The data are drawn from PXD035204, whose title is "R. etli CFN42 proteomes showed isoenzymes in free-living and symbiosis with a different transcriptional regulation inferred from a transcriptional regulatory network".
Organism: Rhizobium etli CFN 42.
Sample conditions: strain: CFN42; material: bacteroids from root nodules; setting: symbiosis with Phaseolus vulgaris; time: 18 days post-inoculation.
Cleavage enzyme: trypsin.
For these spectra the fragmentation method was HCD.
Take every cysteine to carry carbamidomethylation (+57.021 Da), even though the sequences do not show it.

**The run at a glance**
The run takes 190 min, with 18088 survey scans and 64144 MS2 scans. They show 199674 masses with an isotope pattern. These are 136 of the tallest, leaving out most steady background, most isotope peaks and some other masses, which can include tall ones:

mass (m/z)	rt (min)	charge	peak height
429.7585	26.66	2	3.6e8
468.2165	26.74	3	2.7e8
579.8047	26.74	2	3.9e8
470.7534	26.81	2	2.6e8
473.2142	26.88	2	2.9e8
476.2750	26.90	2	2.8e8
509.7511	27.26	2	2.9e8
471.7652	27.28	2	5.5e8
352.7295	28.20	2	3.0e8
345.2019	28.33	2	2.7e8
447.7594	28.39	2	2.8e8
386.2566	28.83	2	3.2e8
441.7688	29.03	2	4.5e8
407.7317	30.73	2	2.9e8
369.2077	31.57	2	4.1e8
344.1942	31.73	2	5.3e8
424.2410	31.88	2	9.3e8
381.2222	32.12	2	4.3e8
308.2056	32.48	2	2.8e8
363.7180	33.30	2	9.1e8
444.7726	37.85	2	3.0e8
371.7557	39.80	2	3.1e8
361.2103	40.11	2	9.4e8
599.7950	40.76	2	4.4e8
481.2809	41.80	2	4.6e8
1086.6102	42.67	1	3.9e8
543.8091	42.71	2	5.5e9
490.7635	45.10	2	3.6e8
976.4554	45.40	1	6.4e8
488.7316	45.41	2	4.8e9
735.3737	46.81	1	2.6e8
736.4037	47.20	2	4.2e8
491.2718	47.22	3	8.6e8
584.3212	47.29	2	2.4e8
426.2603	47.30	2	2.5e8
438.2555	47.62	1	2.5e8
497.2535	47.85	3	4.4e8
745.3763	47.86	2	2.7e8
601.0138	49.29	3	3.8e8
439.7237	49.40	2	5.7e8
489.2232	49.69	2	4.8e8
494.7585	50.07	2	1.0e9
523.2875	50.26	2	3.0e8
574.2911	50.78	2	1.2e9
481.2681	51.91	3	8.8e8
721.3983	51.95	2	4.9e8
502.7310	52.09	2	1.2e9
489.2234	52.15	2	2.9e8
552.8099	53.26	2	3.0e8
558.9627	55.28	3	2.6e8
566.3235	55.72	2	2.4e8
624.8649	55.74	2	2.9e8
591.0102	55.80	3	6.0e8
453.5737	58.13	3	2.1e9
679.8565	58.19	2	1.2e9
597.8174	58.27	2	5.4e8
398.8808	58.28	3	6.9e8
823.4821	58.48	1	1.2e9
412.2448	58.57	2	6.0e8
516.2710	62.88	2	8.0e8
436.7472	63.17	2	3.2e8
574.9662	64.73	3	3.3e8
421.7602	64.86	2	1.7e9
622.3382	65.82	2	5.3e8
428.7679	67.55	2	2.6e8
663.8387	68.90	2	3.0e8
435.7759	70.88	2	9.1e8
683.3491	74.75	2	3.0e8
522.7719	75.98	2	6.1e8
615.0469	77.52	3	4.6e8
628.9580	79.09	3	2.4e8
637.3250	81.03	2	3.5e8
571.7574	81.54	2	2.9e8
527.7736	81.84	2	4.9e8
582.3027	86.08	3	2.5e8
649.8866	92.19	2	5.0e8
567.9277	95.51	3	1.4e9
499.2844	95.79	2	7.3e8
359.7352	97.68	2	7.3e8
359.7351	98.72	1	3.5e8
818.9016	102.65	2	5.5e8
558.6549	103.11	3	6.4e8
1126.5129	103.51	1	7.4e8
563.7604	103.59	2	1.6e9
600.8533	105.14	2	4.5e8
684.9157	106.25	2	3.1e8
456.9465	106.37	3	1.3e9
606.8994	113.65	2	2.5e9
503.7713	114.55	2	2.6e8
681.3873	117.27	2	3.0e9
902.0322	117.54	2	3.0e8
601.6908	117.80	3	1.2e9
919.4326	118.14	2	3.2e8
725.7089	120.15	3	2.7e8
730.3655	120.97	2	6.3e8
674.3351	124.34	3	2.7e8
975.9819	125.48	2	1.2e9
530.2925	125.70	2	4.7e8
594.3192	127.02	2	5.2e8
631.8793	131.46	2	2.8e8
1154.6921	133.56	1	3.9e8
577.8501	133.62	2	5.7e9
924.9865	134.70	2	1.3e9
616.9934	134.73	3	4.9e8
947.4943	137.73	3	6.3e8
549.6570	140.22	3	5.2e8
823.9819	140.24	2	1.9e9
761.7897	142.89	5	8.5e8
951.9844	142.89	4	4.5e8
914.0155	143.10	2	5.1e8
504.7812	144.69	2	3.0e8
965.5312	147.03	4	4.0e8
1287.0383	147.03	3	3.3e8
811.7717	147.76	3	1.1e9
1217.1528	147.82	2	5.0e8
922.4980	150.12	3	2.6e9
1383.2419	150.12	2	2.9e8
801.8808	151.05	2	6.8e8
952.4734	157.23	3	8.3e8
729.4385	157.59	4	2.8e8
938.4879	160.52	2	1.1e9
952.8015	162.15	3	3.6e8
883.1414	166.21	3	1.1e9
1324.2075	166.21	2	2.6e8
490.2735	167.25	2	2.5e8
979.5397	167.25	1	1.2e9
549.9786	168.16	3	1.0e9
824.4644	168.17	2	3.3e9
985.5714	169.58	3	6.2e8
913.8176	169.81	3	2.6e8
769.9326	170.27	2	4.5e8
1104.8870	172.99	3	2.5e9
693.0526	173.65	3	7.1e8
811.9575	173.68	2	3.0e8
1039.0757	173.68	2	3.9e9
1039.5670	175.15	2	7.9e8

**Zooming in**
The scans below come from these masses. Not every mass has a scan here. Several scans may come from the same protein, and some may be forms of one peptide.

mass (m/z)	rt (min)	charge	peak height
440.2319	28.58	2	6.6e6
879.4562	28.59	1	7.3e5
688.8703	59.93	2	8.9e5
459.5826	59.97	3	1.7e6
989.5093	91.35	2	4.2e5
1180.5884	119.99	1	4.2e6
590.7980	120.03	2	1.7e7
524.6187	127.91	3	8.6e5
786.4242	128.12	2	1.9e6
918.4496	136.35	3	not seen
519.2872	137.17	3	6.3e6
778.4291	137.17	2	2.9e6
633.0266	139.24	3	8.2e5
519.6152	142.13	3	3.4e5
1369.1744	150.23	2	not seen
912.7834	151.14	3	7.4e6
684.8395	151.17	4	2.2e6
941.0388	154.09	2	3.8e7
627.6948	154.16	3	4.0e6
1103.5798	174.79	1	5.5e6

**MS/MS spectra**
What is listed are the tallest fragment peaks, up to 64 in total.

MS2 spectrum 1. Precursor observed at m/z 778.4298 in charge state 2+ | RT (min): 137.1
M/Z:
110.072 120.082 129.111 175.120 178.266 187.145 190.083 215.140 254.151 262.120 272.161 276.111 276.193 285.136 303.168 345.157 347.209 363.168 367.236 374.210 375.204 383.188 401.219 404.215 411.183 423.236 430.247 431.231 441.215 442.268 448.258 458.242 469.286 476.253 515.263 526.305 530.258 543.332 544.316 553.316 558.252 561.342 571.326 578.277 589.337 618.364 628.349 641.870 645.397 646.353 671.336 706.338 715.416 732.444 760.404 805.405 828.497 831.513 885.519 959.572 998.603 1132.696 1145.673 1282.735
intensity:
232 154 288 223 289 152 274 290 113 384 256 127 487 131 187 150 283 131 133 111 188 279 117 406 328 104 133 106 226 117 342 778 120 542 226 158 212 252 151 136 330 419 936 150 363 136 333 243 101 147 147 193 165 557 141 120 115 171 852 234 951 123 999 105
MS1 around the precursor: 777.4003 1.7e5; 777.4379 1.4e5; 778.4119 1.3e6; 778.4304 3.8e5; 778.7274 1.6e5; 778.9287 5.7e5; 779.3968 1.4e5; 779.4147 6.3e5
Leading candidate: MAAHFLGIELNAIR
Match probability: 99%
Also possible: -
Source protein: Glutathione S-transferase protein (gstch7, Q2KA51)
Ions assigned:
175.120: y1
715.416: y6
828.497: y7
885.519: y8
998.603: y9
1145.673: y10
1282.735: y11
641.870: y11(2+)
411.183: b4
558.252: b5
671.336: b6
383.188: a4
530.258: a5
110.072: Imm-H
120.082: Imm-F

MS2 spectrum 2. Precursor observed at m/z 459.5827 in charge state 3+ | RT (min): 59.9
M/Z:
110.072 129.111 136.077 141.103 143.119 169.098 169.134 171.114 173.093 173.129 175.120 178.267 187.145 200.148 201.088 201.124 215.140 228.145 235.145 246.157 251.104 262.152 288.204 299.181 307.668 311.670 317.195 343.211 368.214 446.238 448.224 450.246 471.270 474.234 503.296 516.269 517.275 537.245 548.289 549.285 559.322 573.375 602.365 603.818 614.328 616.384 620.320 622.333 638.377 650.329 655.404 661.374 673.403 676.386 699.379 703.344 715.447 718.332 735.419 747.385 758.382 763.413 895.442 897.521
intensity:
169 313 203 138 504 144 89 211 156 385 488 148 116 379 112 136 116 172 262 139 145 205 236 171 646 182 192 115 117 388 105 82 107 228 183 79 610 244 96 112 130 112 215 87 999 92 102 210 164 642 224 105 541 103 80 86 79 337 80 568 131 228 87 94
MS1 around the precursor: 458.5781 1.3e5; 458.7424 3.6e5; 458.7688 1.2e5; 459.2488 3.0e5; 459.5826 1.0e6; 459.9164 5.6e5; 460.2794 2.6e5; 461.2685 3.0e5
Leading candidate: AEAAHGLIPAEAAR
Match probability: 99%
Also possible: -
Source protein: 3-carboxy-cis,cis-muconate cycloisomerase (pcaB, Q2K050)
Ions assigned:
175.120: y1
246.157: y2
317.195: y3
446.238: y4
517.275: y5
614.328: y6
307.668: y6(2+)
897.521: y9
201.088: b2
537.245: b6
650.329: b7
763.413: b8
228.145: y2-H2O
173.093: a2
622.333: a7
735.419: a8
110.072: Imm-H

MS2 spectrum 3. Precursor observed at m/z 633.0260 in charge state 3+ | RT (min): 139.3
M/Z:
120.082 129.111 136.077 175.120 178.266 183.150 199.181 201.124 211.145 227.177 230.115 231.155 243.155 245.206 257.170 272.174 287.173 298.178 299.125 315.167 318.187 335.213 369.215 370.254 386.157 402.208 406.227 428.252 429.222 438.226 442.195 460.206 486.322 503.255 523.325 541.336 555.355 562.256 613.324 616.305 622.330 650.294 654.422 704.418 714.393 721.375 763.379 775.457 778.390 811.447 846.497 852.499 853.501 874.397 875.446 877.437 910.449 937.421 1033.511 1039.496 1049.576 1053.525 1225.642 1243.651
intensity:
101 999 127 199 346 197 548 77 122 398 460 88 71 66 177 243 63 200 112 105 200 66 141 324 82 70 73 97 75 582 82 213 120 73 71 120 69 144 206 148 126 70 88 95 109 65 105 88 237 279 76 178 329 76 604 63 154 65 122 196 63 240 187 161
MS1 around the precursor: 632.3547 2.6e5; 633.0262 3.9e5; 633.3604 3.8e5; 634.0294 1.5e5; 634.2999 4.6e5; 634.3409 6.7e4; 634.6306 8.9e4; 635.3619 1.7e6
Leading candidate: IIISAGVPLGTPGATNM[Oxidation]LR
Match probability: 45%
Also possible: IIISAGVPLGTPGATNM[Oxidation]IR (45%)
Source protein: Pyruvate kinase (pykA, Q2K4D8)
Ions assigned for the first candidate:
175.120: y1
721.375: y6
778.390: y7
875.446: y8
438.226: y8(2+)
1033.511: y10
1243.651: y12
622.330: y12(2+)
227.177: b2
555.355: b6
654.422: b7
714.393: y7-CH4SO
811.447: y8-CH4SO
406.227: y8-CH4SO(2+)
429.222: y8-H2O(2+)
1225.642: y12-H2O
613.324: y12-H2O(2+)
199.181: a2
230.115: GAT internal
315.167: SAGV internal
369.215: PLGT internal

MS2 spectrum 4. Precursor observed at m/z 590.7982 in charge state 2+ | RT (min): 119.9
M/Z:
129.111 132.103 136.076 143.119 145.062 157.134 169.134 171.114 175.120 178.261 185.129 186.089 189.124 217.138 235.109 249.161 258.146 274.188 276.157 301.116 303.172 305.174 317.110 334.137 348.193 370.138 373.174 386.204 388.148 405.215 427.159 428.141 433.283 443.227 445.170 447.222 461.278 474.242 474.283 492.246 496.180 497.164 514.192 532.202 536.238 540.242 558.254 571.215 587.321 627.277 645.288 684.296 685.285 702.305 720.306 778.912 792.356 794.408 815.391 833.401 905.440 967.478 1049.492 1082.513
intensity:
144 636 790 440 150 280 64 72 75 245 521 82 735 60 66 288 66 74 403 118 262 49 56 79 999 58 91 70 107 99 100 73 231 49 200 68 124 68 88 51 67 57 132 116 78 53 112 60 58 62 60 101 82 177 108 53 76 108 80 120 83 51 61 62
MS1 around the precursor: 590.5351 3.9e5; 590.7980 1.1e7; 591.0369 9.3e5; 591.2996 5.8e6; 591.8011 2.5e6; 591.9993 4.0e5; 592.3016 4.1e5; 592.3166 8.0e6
Leading candidate: IAYIGSDGQSGI
Match probability: 99%
Also possible: -
Source protein: Pyruvate kinase (pykA, Q2K4D8)
Ions assigned:
132.103: y1
189.124: y2
276.157: y3
833.401: y9
185.129: b2
348.193: b3
461.278: b4
905.440: b9
1049.492: b11
171.114: y2-H2O
258.146: y3-H2O
386.204: y4-H2O
443.227: y5-H2O
558.254: y6-H2O
645.288: y7-H2O
702.305: y8-H2O
815.391: y9-H2O
587.321: b6-H2O
157.134: a2
433.283: a4
145.062: GS internal
186.089: GQ internal
235.109: AY internal
301.116: DGQ internal
317.110: GSDG internal
373.174: IGSD internal
388.148: SDGQ internal
405.215: AYIG internal
136.076: Imm-Y

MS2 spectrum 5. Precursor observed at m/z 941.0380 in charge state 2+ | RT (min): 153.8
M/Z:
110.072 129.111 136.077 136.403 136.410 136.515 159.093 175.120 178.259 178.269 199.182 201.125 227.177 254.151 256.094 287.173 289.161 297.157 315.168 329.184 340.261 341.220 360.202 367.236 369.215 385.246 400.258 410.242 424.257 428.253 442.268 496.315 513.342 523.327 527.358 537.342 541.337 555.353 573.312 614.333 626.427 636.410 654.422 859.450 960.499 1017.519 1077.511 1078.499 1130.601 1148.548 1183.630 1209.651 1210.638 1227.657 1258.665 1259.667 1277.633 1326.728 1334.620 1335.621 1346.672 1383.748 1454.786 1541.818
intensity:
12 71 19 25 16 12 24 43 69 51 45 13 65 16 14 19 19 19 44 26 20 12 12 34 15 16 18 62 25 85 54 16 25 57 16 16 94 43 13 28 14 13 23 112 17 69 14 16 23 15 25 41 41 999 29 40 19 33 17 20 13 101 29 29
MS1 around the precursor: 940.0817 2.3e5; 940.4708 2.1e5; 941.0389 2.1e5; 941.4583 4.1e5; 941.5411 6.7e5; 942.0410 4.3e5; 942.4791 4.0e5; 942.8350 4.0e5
Leading candidate: IIISAGVPLGTPGATNMLR
Match probability: 50%
Also possible: IIISAGVPLGTPGATNMIR (50%)
Source protein: Pyruvate kinase (pykA, Q2K4D8)
Ions assigned for the first candidate:
175.120: y1
859.450: y8
960.499: y9
1017.519: y10
1130.601: y11
1227.657: y12
614.333: y12(2+)
1326.728: y13
1383.748: y14
1454.786: y15
1541.818: y16
227.177: b2
340.261: b3
555.353: b6
654.422: b7
1209.651: y12-H2O
1210.638: y12-NH3
537.342: b6-H2O
636.410: b7-H2O
199.182: a2
527.358: a6
626.427: a7
201.125: IS internal
254.151: GVP internal
315.168: SAGV internal
329.184: ISAG internal
367.236: GVPL internal
369.215: PLGT internal
385.246: IISA internal

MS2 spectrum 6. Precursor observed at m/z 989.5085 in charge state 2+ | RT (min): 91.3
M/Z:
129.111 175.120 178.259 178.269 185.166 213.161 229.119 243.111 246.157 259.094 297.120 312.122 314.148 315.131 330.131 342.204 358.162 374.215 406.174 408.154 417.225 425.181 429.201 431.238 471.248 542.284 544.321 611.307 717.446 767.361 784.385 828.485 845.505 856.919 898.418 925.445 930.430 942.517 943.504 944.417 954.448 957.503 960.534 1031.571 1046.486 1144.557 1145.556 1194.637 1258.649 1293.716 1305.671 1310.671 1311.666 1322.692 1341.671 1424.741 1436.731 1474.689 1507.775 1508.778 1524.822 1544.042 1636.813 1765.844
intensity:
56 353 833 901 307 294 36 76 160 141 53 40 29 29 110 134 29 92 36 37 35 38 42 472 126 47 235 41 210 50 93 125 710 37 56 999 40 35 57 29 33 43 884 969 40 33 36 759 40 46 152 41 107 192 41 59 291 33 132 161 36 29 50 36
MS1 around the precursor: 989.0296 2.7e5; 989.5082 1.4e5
Leading candidate: no reliable match

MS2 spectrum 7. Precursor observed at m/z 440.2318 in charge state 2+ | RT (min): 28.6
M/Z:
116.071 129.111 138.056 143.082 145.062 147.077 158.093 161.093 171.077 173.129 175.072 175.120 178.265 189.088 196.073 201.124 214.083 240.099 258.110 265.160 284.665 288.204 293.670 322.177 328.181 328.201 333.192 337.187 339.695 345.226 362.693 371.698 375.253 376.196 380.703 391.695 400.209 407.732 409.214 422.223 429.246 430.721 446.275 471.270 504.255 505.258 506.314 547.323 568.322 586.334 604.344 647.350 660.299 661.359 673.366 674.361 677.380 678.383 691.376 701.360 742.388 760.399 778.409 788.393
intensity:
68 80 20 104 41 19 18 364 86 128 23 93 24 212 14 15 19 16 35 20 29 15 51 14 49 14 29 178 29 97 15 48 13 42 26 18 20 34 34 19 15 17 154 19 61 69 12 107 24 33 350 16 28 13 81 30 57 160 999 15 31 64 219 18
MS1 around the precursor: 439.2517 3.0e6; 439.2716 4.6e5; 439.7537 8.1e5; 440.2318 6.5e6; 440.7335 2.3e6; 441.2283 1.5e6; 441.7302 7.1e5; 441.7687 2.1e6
Leading candidate: TSSGTTGLR
Match probability: 99%
Also possible: -
Source protein: Pyruvate kinase (pykA, Q2K4D8)
Ions assigned:
175.120: y1
288.204: y2
345.226: y3
446.275: y4
547.323: y5
604.344: y6
691.376: y7
778.409: y8
189.088: b2
158.093: y1-NH3
328.201: y3-NH3
429.246: y4-NH3
265.160: y5-H2O(2+)
586.334: y6-H2O
293.670: y6-H2O(2+)
673.366: y7-H2O
337.187: y7-H2O(2+)
760.399: y8-H2O
380.703: y8-H2O(2+)
171.077: b2-H2O
258.110: b3-H2O
161.093: a2
145.062: SG internal
147.077: SS-CO internal
175.072: SS internal

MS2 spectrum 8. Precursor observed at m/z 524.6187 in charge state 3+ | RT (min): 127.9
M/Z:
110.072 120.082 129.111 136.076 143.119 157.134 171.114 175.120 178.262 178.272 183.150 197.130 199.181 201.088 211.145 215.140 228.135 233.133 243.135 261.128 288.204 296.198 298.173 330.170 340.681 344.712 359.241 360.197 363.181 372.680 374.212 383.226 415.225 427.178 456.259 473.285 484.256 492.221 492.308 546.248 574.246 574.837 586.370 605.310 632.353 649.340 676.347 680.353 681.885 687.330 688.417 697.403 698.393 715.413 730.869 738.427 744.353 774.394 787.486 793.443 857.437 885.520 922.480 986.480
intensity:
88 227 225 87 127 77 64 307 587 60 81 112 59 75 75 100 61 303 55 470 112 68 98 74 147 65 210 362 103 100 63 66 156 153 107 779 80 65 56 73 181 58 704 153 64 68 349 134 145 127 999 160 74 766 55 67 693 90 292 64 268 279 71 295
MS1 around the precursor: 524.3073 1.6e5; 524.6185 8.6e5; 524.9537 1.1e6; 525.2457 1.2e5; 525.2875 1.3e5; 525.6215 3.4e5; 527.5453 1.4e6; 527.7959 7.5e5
Relative to scan 1, the neutral mass is about 15.99 Da heavier. Shared peaks include scan 1's y1, y6 and y8. Moved by the same mass: that scan's b4 to 427.178, b5 to 574.246, b6 to 687.330.
Leading candidate: M[Oxidation]AAHFLGIELNAIR
Match probability: 80%
Also possible: MAAHYLGIELNAIR (15%)
Source protein: Glutathione S-transferase protein (gstch7, Q2KA51), if the peptide is right
Ions assigned for the first candidate:
175.120: y1
288.204: y2
359.241: y3
473.285: y4
586.370: y5
715.413: y6
885.520: y8
427.178: b4
574.246: b5
687.330: b6
744.353: b7
372.680: b7(2+)
857.437: b8
986.480: b9
456.259: y4-NH3
697.403: y6-H2O
698.393: y6-NH3
363.181: b4-CH4SO
680.353: b7-CH4SO
793.443: b8-CH4SO
922.480: b9-CH4SO
546.248: a5
143.119: LG-CO internal
171.114: LG internal
215.140: IE-CO internal
228.135: LN internal
243.135: IE internal
110.072: Imm-H
120.082: Imm-F

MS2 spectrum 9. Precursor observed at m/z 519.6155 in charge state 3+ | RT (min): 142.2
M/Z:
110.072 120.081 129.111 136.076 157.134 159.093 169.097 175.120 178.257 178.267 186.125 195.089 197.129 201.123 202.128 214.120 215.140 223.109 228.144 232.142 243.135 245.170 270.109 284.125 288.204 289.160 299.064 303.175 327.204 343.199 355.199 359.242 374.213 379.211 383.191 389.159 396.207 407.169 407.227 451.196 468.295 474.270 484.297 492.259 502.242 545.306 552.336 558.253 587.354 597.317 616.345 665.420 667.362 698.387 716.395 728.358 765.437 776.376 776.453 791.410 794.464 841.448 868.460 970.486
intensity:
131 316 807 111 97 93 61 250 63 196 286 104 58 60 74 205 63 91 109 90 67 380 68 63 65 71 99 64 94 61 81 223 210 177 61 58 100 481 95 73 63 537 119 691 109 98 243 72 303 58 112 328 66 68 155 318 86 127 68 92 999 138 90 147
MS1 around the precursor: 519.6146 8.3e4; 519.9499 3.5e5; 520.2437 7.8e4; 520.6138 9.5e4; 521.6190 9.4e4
Relative to scan 1, this peptide measures about 0.98 Da heavier. The peaks in common include scan 1's b5 and y1. Moved by the same mass: scan 1's y6 to 716.395.
Leading candidate: MAAHFLGIELN[Deamidated]AIR
Match probability: 99%
Also possible: -
Source protein: Glutathione S-transferase protein (gstch7, Q2KA51)
Ions assigned:
175.120: y1
288.204: y2
359.242: y3
474.270: y4
587.354: y5
716.395: y6
558.253: b5
728.358: b7
841.448: b8
970.486: b9
698.387: y6-H2O
110.072: Imm-H
120.081: Imm-F

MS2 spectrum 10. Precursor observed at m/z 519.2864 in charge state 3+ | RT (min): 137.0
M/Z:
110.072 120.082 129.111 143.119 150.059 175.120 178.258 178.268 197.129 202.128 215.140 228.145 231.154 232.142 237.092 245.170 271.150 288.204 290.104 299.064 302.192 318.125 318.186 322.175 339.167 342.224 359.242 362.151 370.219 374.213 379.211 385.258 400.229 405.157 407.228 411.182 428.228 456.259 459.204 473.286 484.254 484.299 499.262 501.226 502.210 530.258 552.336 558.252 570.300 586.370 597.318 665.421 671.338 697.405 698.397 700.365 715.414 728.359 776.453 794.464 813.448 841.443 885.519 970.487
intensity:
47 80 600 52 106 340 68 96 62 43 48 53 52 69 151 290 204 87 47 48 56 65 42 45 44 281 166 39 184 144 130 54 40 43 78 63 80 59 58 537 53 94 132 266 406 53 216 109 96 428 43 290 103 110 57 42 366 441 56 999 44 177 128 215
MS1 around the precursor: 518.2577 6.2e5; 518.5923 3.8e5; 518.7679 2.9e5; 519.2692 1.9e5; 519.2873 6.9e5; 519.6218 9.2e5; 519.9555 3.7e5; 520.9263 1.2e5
The same neutral mass as scan 1, in a different charge state and at about the same time. Recurring here: scan 1's b4, b5, b6, y1, y6 and y8.
Leading candidate: MAAHFLGIELNAIR
Match probability: 99%
Also possible: -
Source protein: Glutathione S-transferase protein (gstch7, Q2KA51)
Ions assigned:
175.120: y1
288.204: y2
359.242: y3
473.286: y4
586.370: y5
715.414: y6
885.519: y8
411.182: b4
558.252: b5
671.338: b6
728.359: b7
841.443: b8
970.487: b9
456.259: y4-NH3
697.405: y6-H2O
530.258: a5
700.365: a7
813.448: a8
110.072: Imm-H
120.082: Imm-F

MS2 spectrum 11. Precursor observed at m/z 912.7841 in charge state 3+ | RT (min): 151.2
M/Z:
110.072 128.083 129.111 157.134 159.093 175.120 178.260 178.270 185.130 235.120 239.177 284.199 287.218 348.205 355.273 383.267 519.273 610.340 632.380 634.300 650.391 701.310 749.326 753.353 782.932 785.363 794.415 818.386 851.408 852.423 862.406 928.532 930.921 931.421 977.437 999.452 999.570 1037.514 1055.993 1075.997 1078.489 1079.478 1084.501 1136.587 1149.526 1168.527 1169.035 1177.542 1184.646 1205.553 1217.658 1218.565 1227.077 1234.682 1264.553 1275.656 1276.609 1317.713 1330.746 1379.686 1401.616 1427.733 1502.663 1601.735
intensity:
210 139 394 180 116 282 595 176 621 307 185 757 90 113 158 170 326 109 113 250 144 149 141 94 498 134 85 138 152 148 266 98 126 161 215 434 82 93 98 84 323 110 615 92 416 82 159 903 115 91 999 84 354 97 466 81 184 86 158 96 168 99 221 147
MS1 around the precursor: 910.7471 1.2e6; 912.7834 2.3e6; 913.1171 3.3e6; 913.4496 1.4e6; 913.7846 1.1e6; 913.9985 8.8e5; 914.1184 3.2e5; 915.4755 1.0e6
Leading candidate: LAVVWGLHCVVTHDATDLDDMVNR
Match probability: 99%
Also possible: -
Source protein: Pyruvate kinase (pykA, Q2K4D8)
Ions assigned:
175.120: y1
519.273: y4
634.300: y5
749.326: y6
862.406: y7
977.437: y8
1078.489: y9
1149.526: y10
1264.553: y11
1401.616: y12
701.310: y12(2+)
1502.663: y13
1601.735: y14
930.921: y16(2+)
999.452: y17(2+)
1055.993: y18(2+)
1084.501: y19(2+)
1177.542: y20(2+)
1227.077: y21(2+)
818.386: y21(3+)
1276.609: y22(2+)
851.408: y22(3+)
185.130: b2
284.199: b3
383.267: b4
1234.682: b11
794.415: b14(2+)
1075.997: y19-NH3(2+)
1168.527: y20-H2O(2+)
1169.035: y20-NH3(2+)
1218.565: y21-NH3(2+)
1317.713: b12-H2O
157.134: a2
355.273: a4
110.072: Imm-H
159.093: Imm-W
931.421: y16(2+) iso1

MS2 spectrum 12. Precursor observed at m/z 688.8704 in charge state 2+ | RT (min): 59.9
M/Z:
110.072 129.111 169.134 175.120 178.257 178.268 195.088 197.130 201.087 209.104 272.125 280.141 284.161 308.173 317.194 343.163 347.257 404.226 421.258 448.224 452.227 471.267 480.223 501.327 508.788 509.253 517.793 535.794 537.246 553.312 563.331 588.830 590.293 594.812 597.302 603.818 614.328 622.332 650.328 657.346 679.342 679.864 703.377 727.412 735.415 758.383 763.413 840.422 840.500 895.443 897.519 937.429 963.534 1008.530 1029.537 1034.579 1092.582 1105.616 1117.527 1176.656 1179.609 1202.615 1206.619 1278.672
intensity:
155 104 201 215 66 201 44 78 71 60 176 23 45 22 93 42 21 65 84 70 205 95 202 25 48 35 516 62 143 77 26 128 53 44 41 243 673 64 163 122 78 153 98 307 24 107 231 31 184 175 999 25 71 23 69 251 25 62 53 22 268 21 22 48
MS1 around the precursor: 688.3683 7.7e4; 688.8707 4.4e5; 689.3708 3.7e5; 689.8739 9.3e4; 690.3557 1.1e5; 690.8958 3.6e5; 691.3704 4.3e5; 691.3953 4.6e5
Same neutral mass as scan 2, in a different charge state and at about the same time. Shared peaks include that scan's b2, b6, b7, b8, y1, y3, y6 and y9.
Leading candidate: AEAAHGLIPAEAAR
Match probability: 99%
Also possible: -
Source protein: 3-carboxy-cis,cis-muconate cycloisomerase (pcaB, Q2K050)
Ions assigned:
175.120: y1
317.194: y3
614.328: y6
727.412: y7
840.500: y8
897.519: y9
1034.579: y10
517.793: y10(2+)
1105.616: y11
553.312: y11(2+)
1176.656: y12
588.830: y12(2+)
201.087: b2
272.125: b3
343.163: b4
480.223: b5
537.246: b6
650.328: b7
763.413: b8
1202.615: b13
597.302: y6-NH3
508.788: y10-H2O(2+)
452.227: a5
509.253: a6
622.332: a7
735.415: a8
679.864: precursor-H2O(2+)
195.088: HG internal
209.104: AH internal
280.141: AAH internal
308.173: HGL internal
421.258: HGLI internal
110.072: Imm-H

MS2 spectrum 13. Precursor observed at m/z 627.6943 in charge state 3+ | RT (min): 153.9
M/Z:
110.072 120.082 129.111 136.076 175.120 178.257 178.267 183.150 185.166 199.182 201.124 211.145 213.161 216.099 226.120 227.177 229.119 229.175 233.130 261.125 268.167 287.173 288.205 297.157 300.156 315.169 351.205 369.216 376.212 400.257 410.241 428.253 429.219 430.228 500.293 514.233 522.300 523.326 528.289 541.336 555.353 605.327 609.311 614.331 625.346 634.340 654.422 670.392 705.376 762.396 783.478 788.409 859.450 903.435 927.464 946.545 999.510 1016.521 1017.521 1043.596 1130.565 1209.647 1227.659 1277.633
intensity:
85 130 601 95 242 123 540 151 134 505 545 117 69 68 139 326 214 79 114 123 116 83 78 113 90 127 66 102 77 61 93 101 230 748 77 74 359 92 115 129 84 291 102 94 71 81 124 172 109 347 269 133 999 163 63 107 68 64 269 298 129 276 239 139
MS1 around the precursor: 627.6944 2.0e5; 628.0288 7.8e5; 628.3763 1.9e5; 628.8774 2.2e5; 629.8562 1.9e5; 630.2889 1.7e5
Leading candidate: IIISAGVPLGTPGATNMLR
Match probability: 50%
Also possible: IIISAGVPLGTPGATNMIR (50%)
Source protein: Pyruvate kinase (pykA, Q2K4D8)
Ions assigned for the first candidate:
175.120: y1
288.205: y2
634.340: y5
705.376: y6
762.396: y7
859.450: y8
430.228: y8(2+)
1017.521: y10
1227.659: y12
614.331: y12(2+)
227.177: b2
555.353: b6
654.422: b7
999.510: y10-H2O
1209.647: y12-H2O
605.327: y12-H2O(2+)
199.182: a2
183.150: PL-CO internal
201.124: IS internal
211.145: PL internal
216.099: TN internal
226.120: PGA internal
268.167: PLG internal
315.169: SAGV internal
369.216: PLGT internal
Further peaks fit a co-eluting peptide: IVPYLGPDLLR (2+), giving b2 213.161, y6 670.392, y7 783.478, y8 946.545, y9 1043.596

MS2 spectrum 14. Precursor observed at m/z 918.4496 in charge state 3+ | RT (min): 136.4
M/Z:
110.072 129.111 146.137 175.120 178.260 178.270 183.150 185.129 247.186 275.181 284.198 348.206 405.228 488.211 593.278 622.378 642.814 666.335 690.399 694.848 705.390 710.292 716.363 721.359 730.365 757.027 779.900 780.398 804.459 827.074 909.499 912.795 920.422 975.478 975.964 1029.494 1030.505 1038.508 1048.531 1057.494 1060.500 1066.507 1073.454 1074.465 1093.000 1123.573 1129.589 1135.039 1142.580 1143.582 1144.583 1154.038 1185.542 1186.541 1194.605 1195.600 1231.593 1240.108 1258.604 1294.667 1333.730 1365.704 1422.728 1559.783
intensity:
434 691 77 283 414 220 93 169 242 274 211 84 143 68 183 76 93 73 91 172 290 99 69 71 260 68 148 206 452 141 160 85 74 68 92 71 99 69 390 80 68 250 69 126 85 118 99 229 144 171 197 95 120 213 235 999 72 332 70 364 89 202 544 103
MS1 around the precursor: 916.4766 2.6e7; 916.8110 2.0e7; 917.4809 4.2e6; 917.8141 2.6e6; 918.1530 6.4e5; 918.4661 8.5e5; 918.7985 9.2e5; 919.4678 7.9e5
Leading candidate: no reliable match

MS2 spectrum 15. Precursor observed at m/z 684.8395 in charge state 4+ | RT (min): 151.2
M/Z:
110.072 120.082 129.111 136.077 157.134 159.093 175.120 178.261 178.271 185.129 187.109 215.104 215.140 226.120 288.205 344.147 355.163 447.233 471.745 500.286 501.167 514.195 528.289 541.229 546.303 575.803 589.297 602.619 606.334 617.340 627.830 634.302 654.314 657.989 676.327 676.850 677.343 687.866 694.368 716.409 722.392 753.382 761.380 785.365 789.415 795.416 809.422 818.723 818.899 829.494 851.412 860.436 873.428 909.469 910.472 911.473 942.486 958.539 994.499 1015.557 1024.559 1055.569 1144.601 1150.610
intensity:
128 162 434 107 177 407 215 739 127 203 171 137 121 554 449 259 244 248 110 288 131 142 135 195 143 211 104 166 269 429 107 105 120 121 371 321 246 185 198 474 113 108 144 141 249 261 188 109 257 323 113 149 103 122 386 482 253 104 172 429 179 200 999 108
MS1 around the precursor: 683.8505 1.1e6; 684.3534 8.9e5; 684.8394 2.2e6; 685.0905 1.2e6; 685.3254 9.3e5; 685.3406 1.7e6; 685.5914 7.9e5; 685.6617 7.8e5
Same neutral mass as scan 11, in a different charge state and at about the same time. Shared peaks include scan 11's b2, y1, y5 and y22(3+).
Leading candidate: LAVVWGLHCVVTHDATDLDDMVNR
Match probability: 60%
Also possible: -
Source protein: Pyruvate kinase (pykA, Q2K4D8), if the peptide is right
Ions assigned:
175.120: y1
634.302: y5
785.365: y20(3+)
851.412: y22(3+)
185.129: b2
157.134: a2
110.072: Imm-H
159.093: Imm-W

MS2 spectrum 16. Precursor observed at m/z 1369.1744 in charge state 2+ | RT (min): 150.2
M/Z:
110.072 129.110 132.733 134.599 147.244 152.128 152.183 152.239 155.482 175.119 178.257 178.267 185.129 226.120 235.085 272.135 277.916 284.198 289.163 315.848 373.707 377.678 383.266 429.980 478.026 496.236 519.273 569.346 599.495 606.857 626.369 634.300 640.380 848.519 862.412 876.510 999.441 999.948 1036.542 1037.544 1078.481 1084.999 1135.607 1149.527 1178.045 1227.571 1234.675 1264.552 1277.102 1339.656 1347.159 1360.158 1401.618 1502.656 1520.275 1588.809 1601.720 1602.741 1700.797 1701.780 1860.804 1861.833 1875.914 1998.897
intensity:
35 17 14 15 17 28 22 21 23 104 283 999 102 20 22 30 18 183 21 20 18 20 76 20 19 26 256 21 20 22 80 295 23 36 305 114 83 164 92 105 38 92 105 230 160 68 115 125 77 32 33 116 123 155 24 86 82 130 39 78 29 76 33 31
Leading candidate: LAVVWGLHCVVTHDATDLDDMVNR with an M+1 precursor
Match probability: 99%
Also possible: -
Source protein: Pyruvate kinase (pykA, Q2K4D8)
Ions assigned:
175.119: y1
289.163: y2
519.273: y4
634.300: y5
862.412: y7
1078.481: y9
1149.527: y10
1264.552: y11
1401.618: y12
1502.656: y13
1601.720: y14
1700.797: y15
999.441: y17(2+)
185.129: b2
284.198: b3
383.266: b4
569.346: b5
626.369: b6
876.510: b8
1036.542: b9
1135.607: b10
1234.675: b11
272.135: y2-NH3
848.519: a8
1360.158: precursor-NH3(2+)
496.236: HCVV internal
110.072: Imm-H
999.948: y17(2+) iso1
1037.544: b9 iso1

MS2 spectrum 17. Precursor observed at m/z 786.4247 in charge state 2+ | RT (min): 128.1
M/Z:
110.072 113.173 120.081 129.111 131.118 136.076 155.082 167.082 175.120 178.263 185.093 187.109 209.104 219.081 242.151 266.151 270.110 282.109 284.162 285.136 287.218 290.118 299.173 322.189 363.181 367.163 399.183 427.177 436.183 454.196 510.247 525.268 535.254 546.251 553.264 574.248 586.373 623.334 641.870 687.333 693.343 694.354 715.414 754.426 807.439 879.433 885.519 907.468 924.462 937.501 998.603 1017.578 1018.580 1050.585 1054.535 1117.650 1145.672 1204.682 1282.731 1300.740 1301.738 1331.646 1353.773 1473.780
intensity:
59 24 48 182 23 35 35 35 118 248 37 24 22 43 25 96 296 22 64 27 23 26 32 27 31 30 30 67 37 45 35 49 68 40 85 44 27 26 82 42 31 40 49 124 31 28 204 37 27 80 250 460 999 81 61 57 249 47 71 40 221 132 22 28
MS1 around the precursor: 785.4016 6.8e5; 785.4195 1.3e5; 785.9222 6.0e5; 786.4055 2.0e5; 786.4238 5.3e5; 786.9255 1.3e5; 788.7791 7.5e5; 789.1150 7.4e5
Against scan 1, this peptide measures about 15.99 Da heavier. The peaks in common include scan 1's y1, y6, y8, y9, y10, y11 and y11(2+). Moved by the same mass: that scan's b4 to 427.177, b5 to 574.248, b6 to 687.333.
Leading candidate: M[Oxidation]AAHFLGIELNAIR
Match probability: 99%
Also possible: -
Source protein: Glutathione S-transferase protein (gstch7, Q2KA51)
Ions assigned:
175.120: y1
586.373: y5
715.414: y6
885.519: y8
998.603: y9
1145.672: y10
1282.731: y11
641.870: y11(2+)
1353.773: y12
219.081: b2
290.118: b3
427.177: b4
574.248: b5
687.333: b6
155.082: b2-CH4SO
363.181: b4-CH4SO
510.247: b5-CH4SO
623.334: b6-CH4SO
399.183: a4
546.251: a5
754.426: precursor-CH4SO(2+)
299.173: LNA internal
110.072: Imm-H
120.081: Imm-F

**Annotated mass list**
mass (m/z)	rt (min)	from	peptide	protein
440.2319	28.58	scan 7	TSSGTTGLR	pykA
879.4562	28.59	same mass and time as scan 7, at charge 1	TSSGTTGLR	pykA
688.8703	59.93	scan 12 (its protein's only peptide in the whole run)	AEAAHGLIPAEAAR	pcaB (rests on one peptide)
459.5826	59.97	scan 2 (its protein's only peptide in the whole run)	AEAAHGLIPAEAAR	pcaB (rests on one peptide)
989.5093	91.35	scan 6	not assigned	-
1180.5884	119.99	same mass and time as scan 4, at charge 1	IAYIGSDGQSGI	pykA
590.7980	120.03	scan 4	IAYIGSDGQSGI	pykA
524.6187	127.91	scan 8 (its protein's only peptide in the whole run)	M[Oxidation]AAHFLGIELNAIR (uncertain)	gstch7, if the peptide is right (rests on one peptide)
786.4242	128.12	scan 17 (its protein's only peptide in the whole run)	M[Oxidation]AAHFLGIELNAIR	gstch7 (rests on one peptide)
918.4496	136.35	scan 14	not assigned	-
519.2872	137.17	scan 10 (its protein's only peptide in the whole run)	MAAHFLGIELNAIR	gstch7 (rests on one peptide)
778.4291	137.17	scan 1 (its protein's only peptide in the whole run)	MAAHFLGIELNAIR	gstch7 (rests on one peptide)
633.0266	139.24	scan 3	IIISAGVPLGTPGATNM[Oxidation]LR (I or L uncertain)	pykA
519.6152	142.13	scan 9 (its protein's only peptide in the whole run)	MAAHFLGIELN[Deamidated]AIR	gstch7 (rests on one peptide)
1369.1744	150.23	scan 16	LAVVWGLHCVVTHDATDLDDMVNR with an M+1 precursor	pykA
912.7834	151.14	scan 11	LAVVWGLHCVVTHDATDLDDMVNR	pykA
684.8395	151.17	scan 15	LAVVWGLHCVVTHDATDLDDMVNR (uncertain)	pykA, if the peptide is right
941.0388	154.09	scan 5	IIISAGVPLGTPGATNMLR (I or L uncertain)	pykA
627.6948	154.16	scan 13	IIISAGVPLGTPGATNMLR (I or L uncertain)	pykA
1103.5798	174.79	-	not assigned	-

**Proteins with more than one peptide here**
- Scans 3, 4, 5, 7, 11, 13 and 16: 4 peptides of Pyruvate kinase (pykA, Q2K4D8). These scans cover residues 379-387, 410-433 and 450-480 of its 480 residues. Scan 15 may belong here too.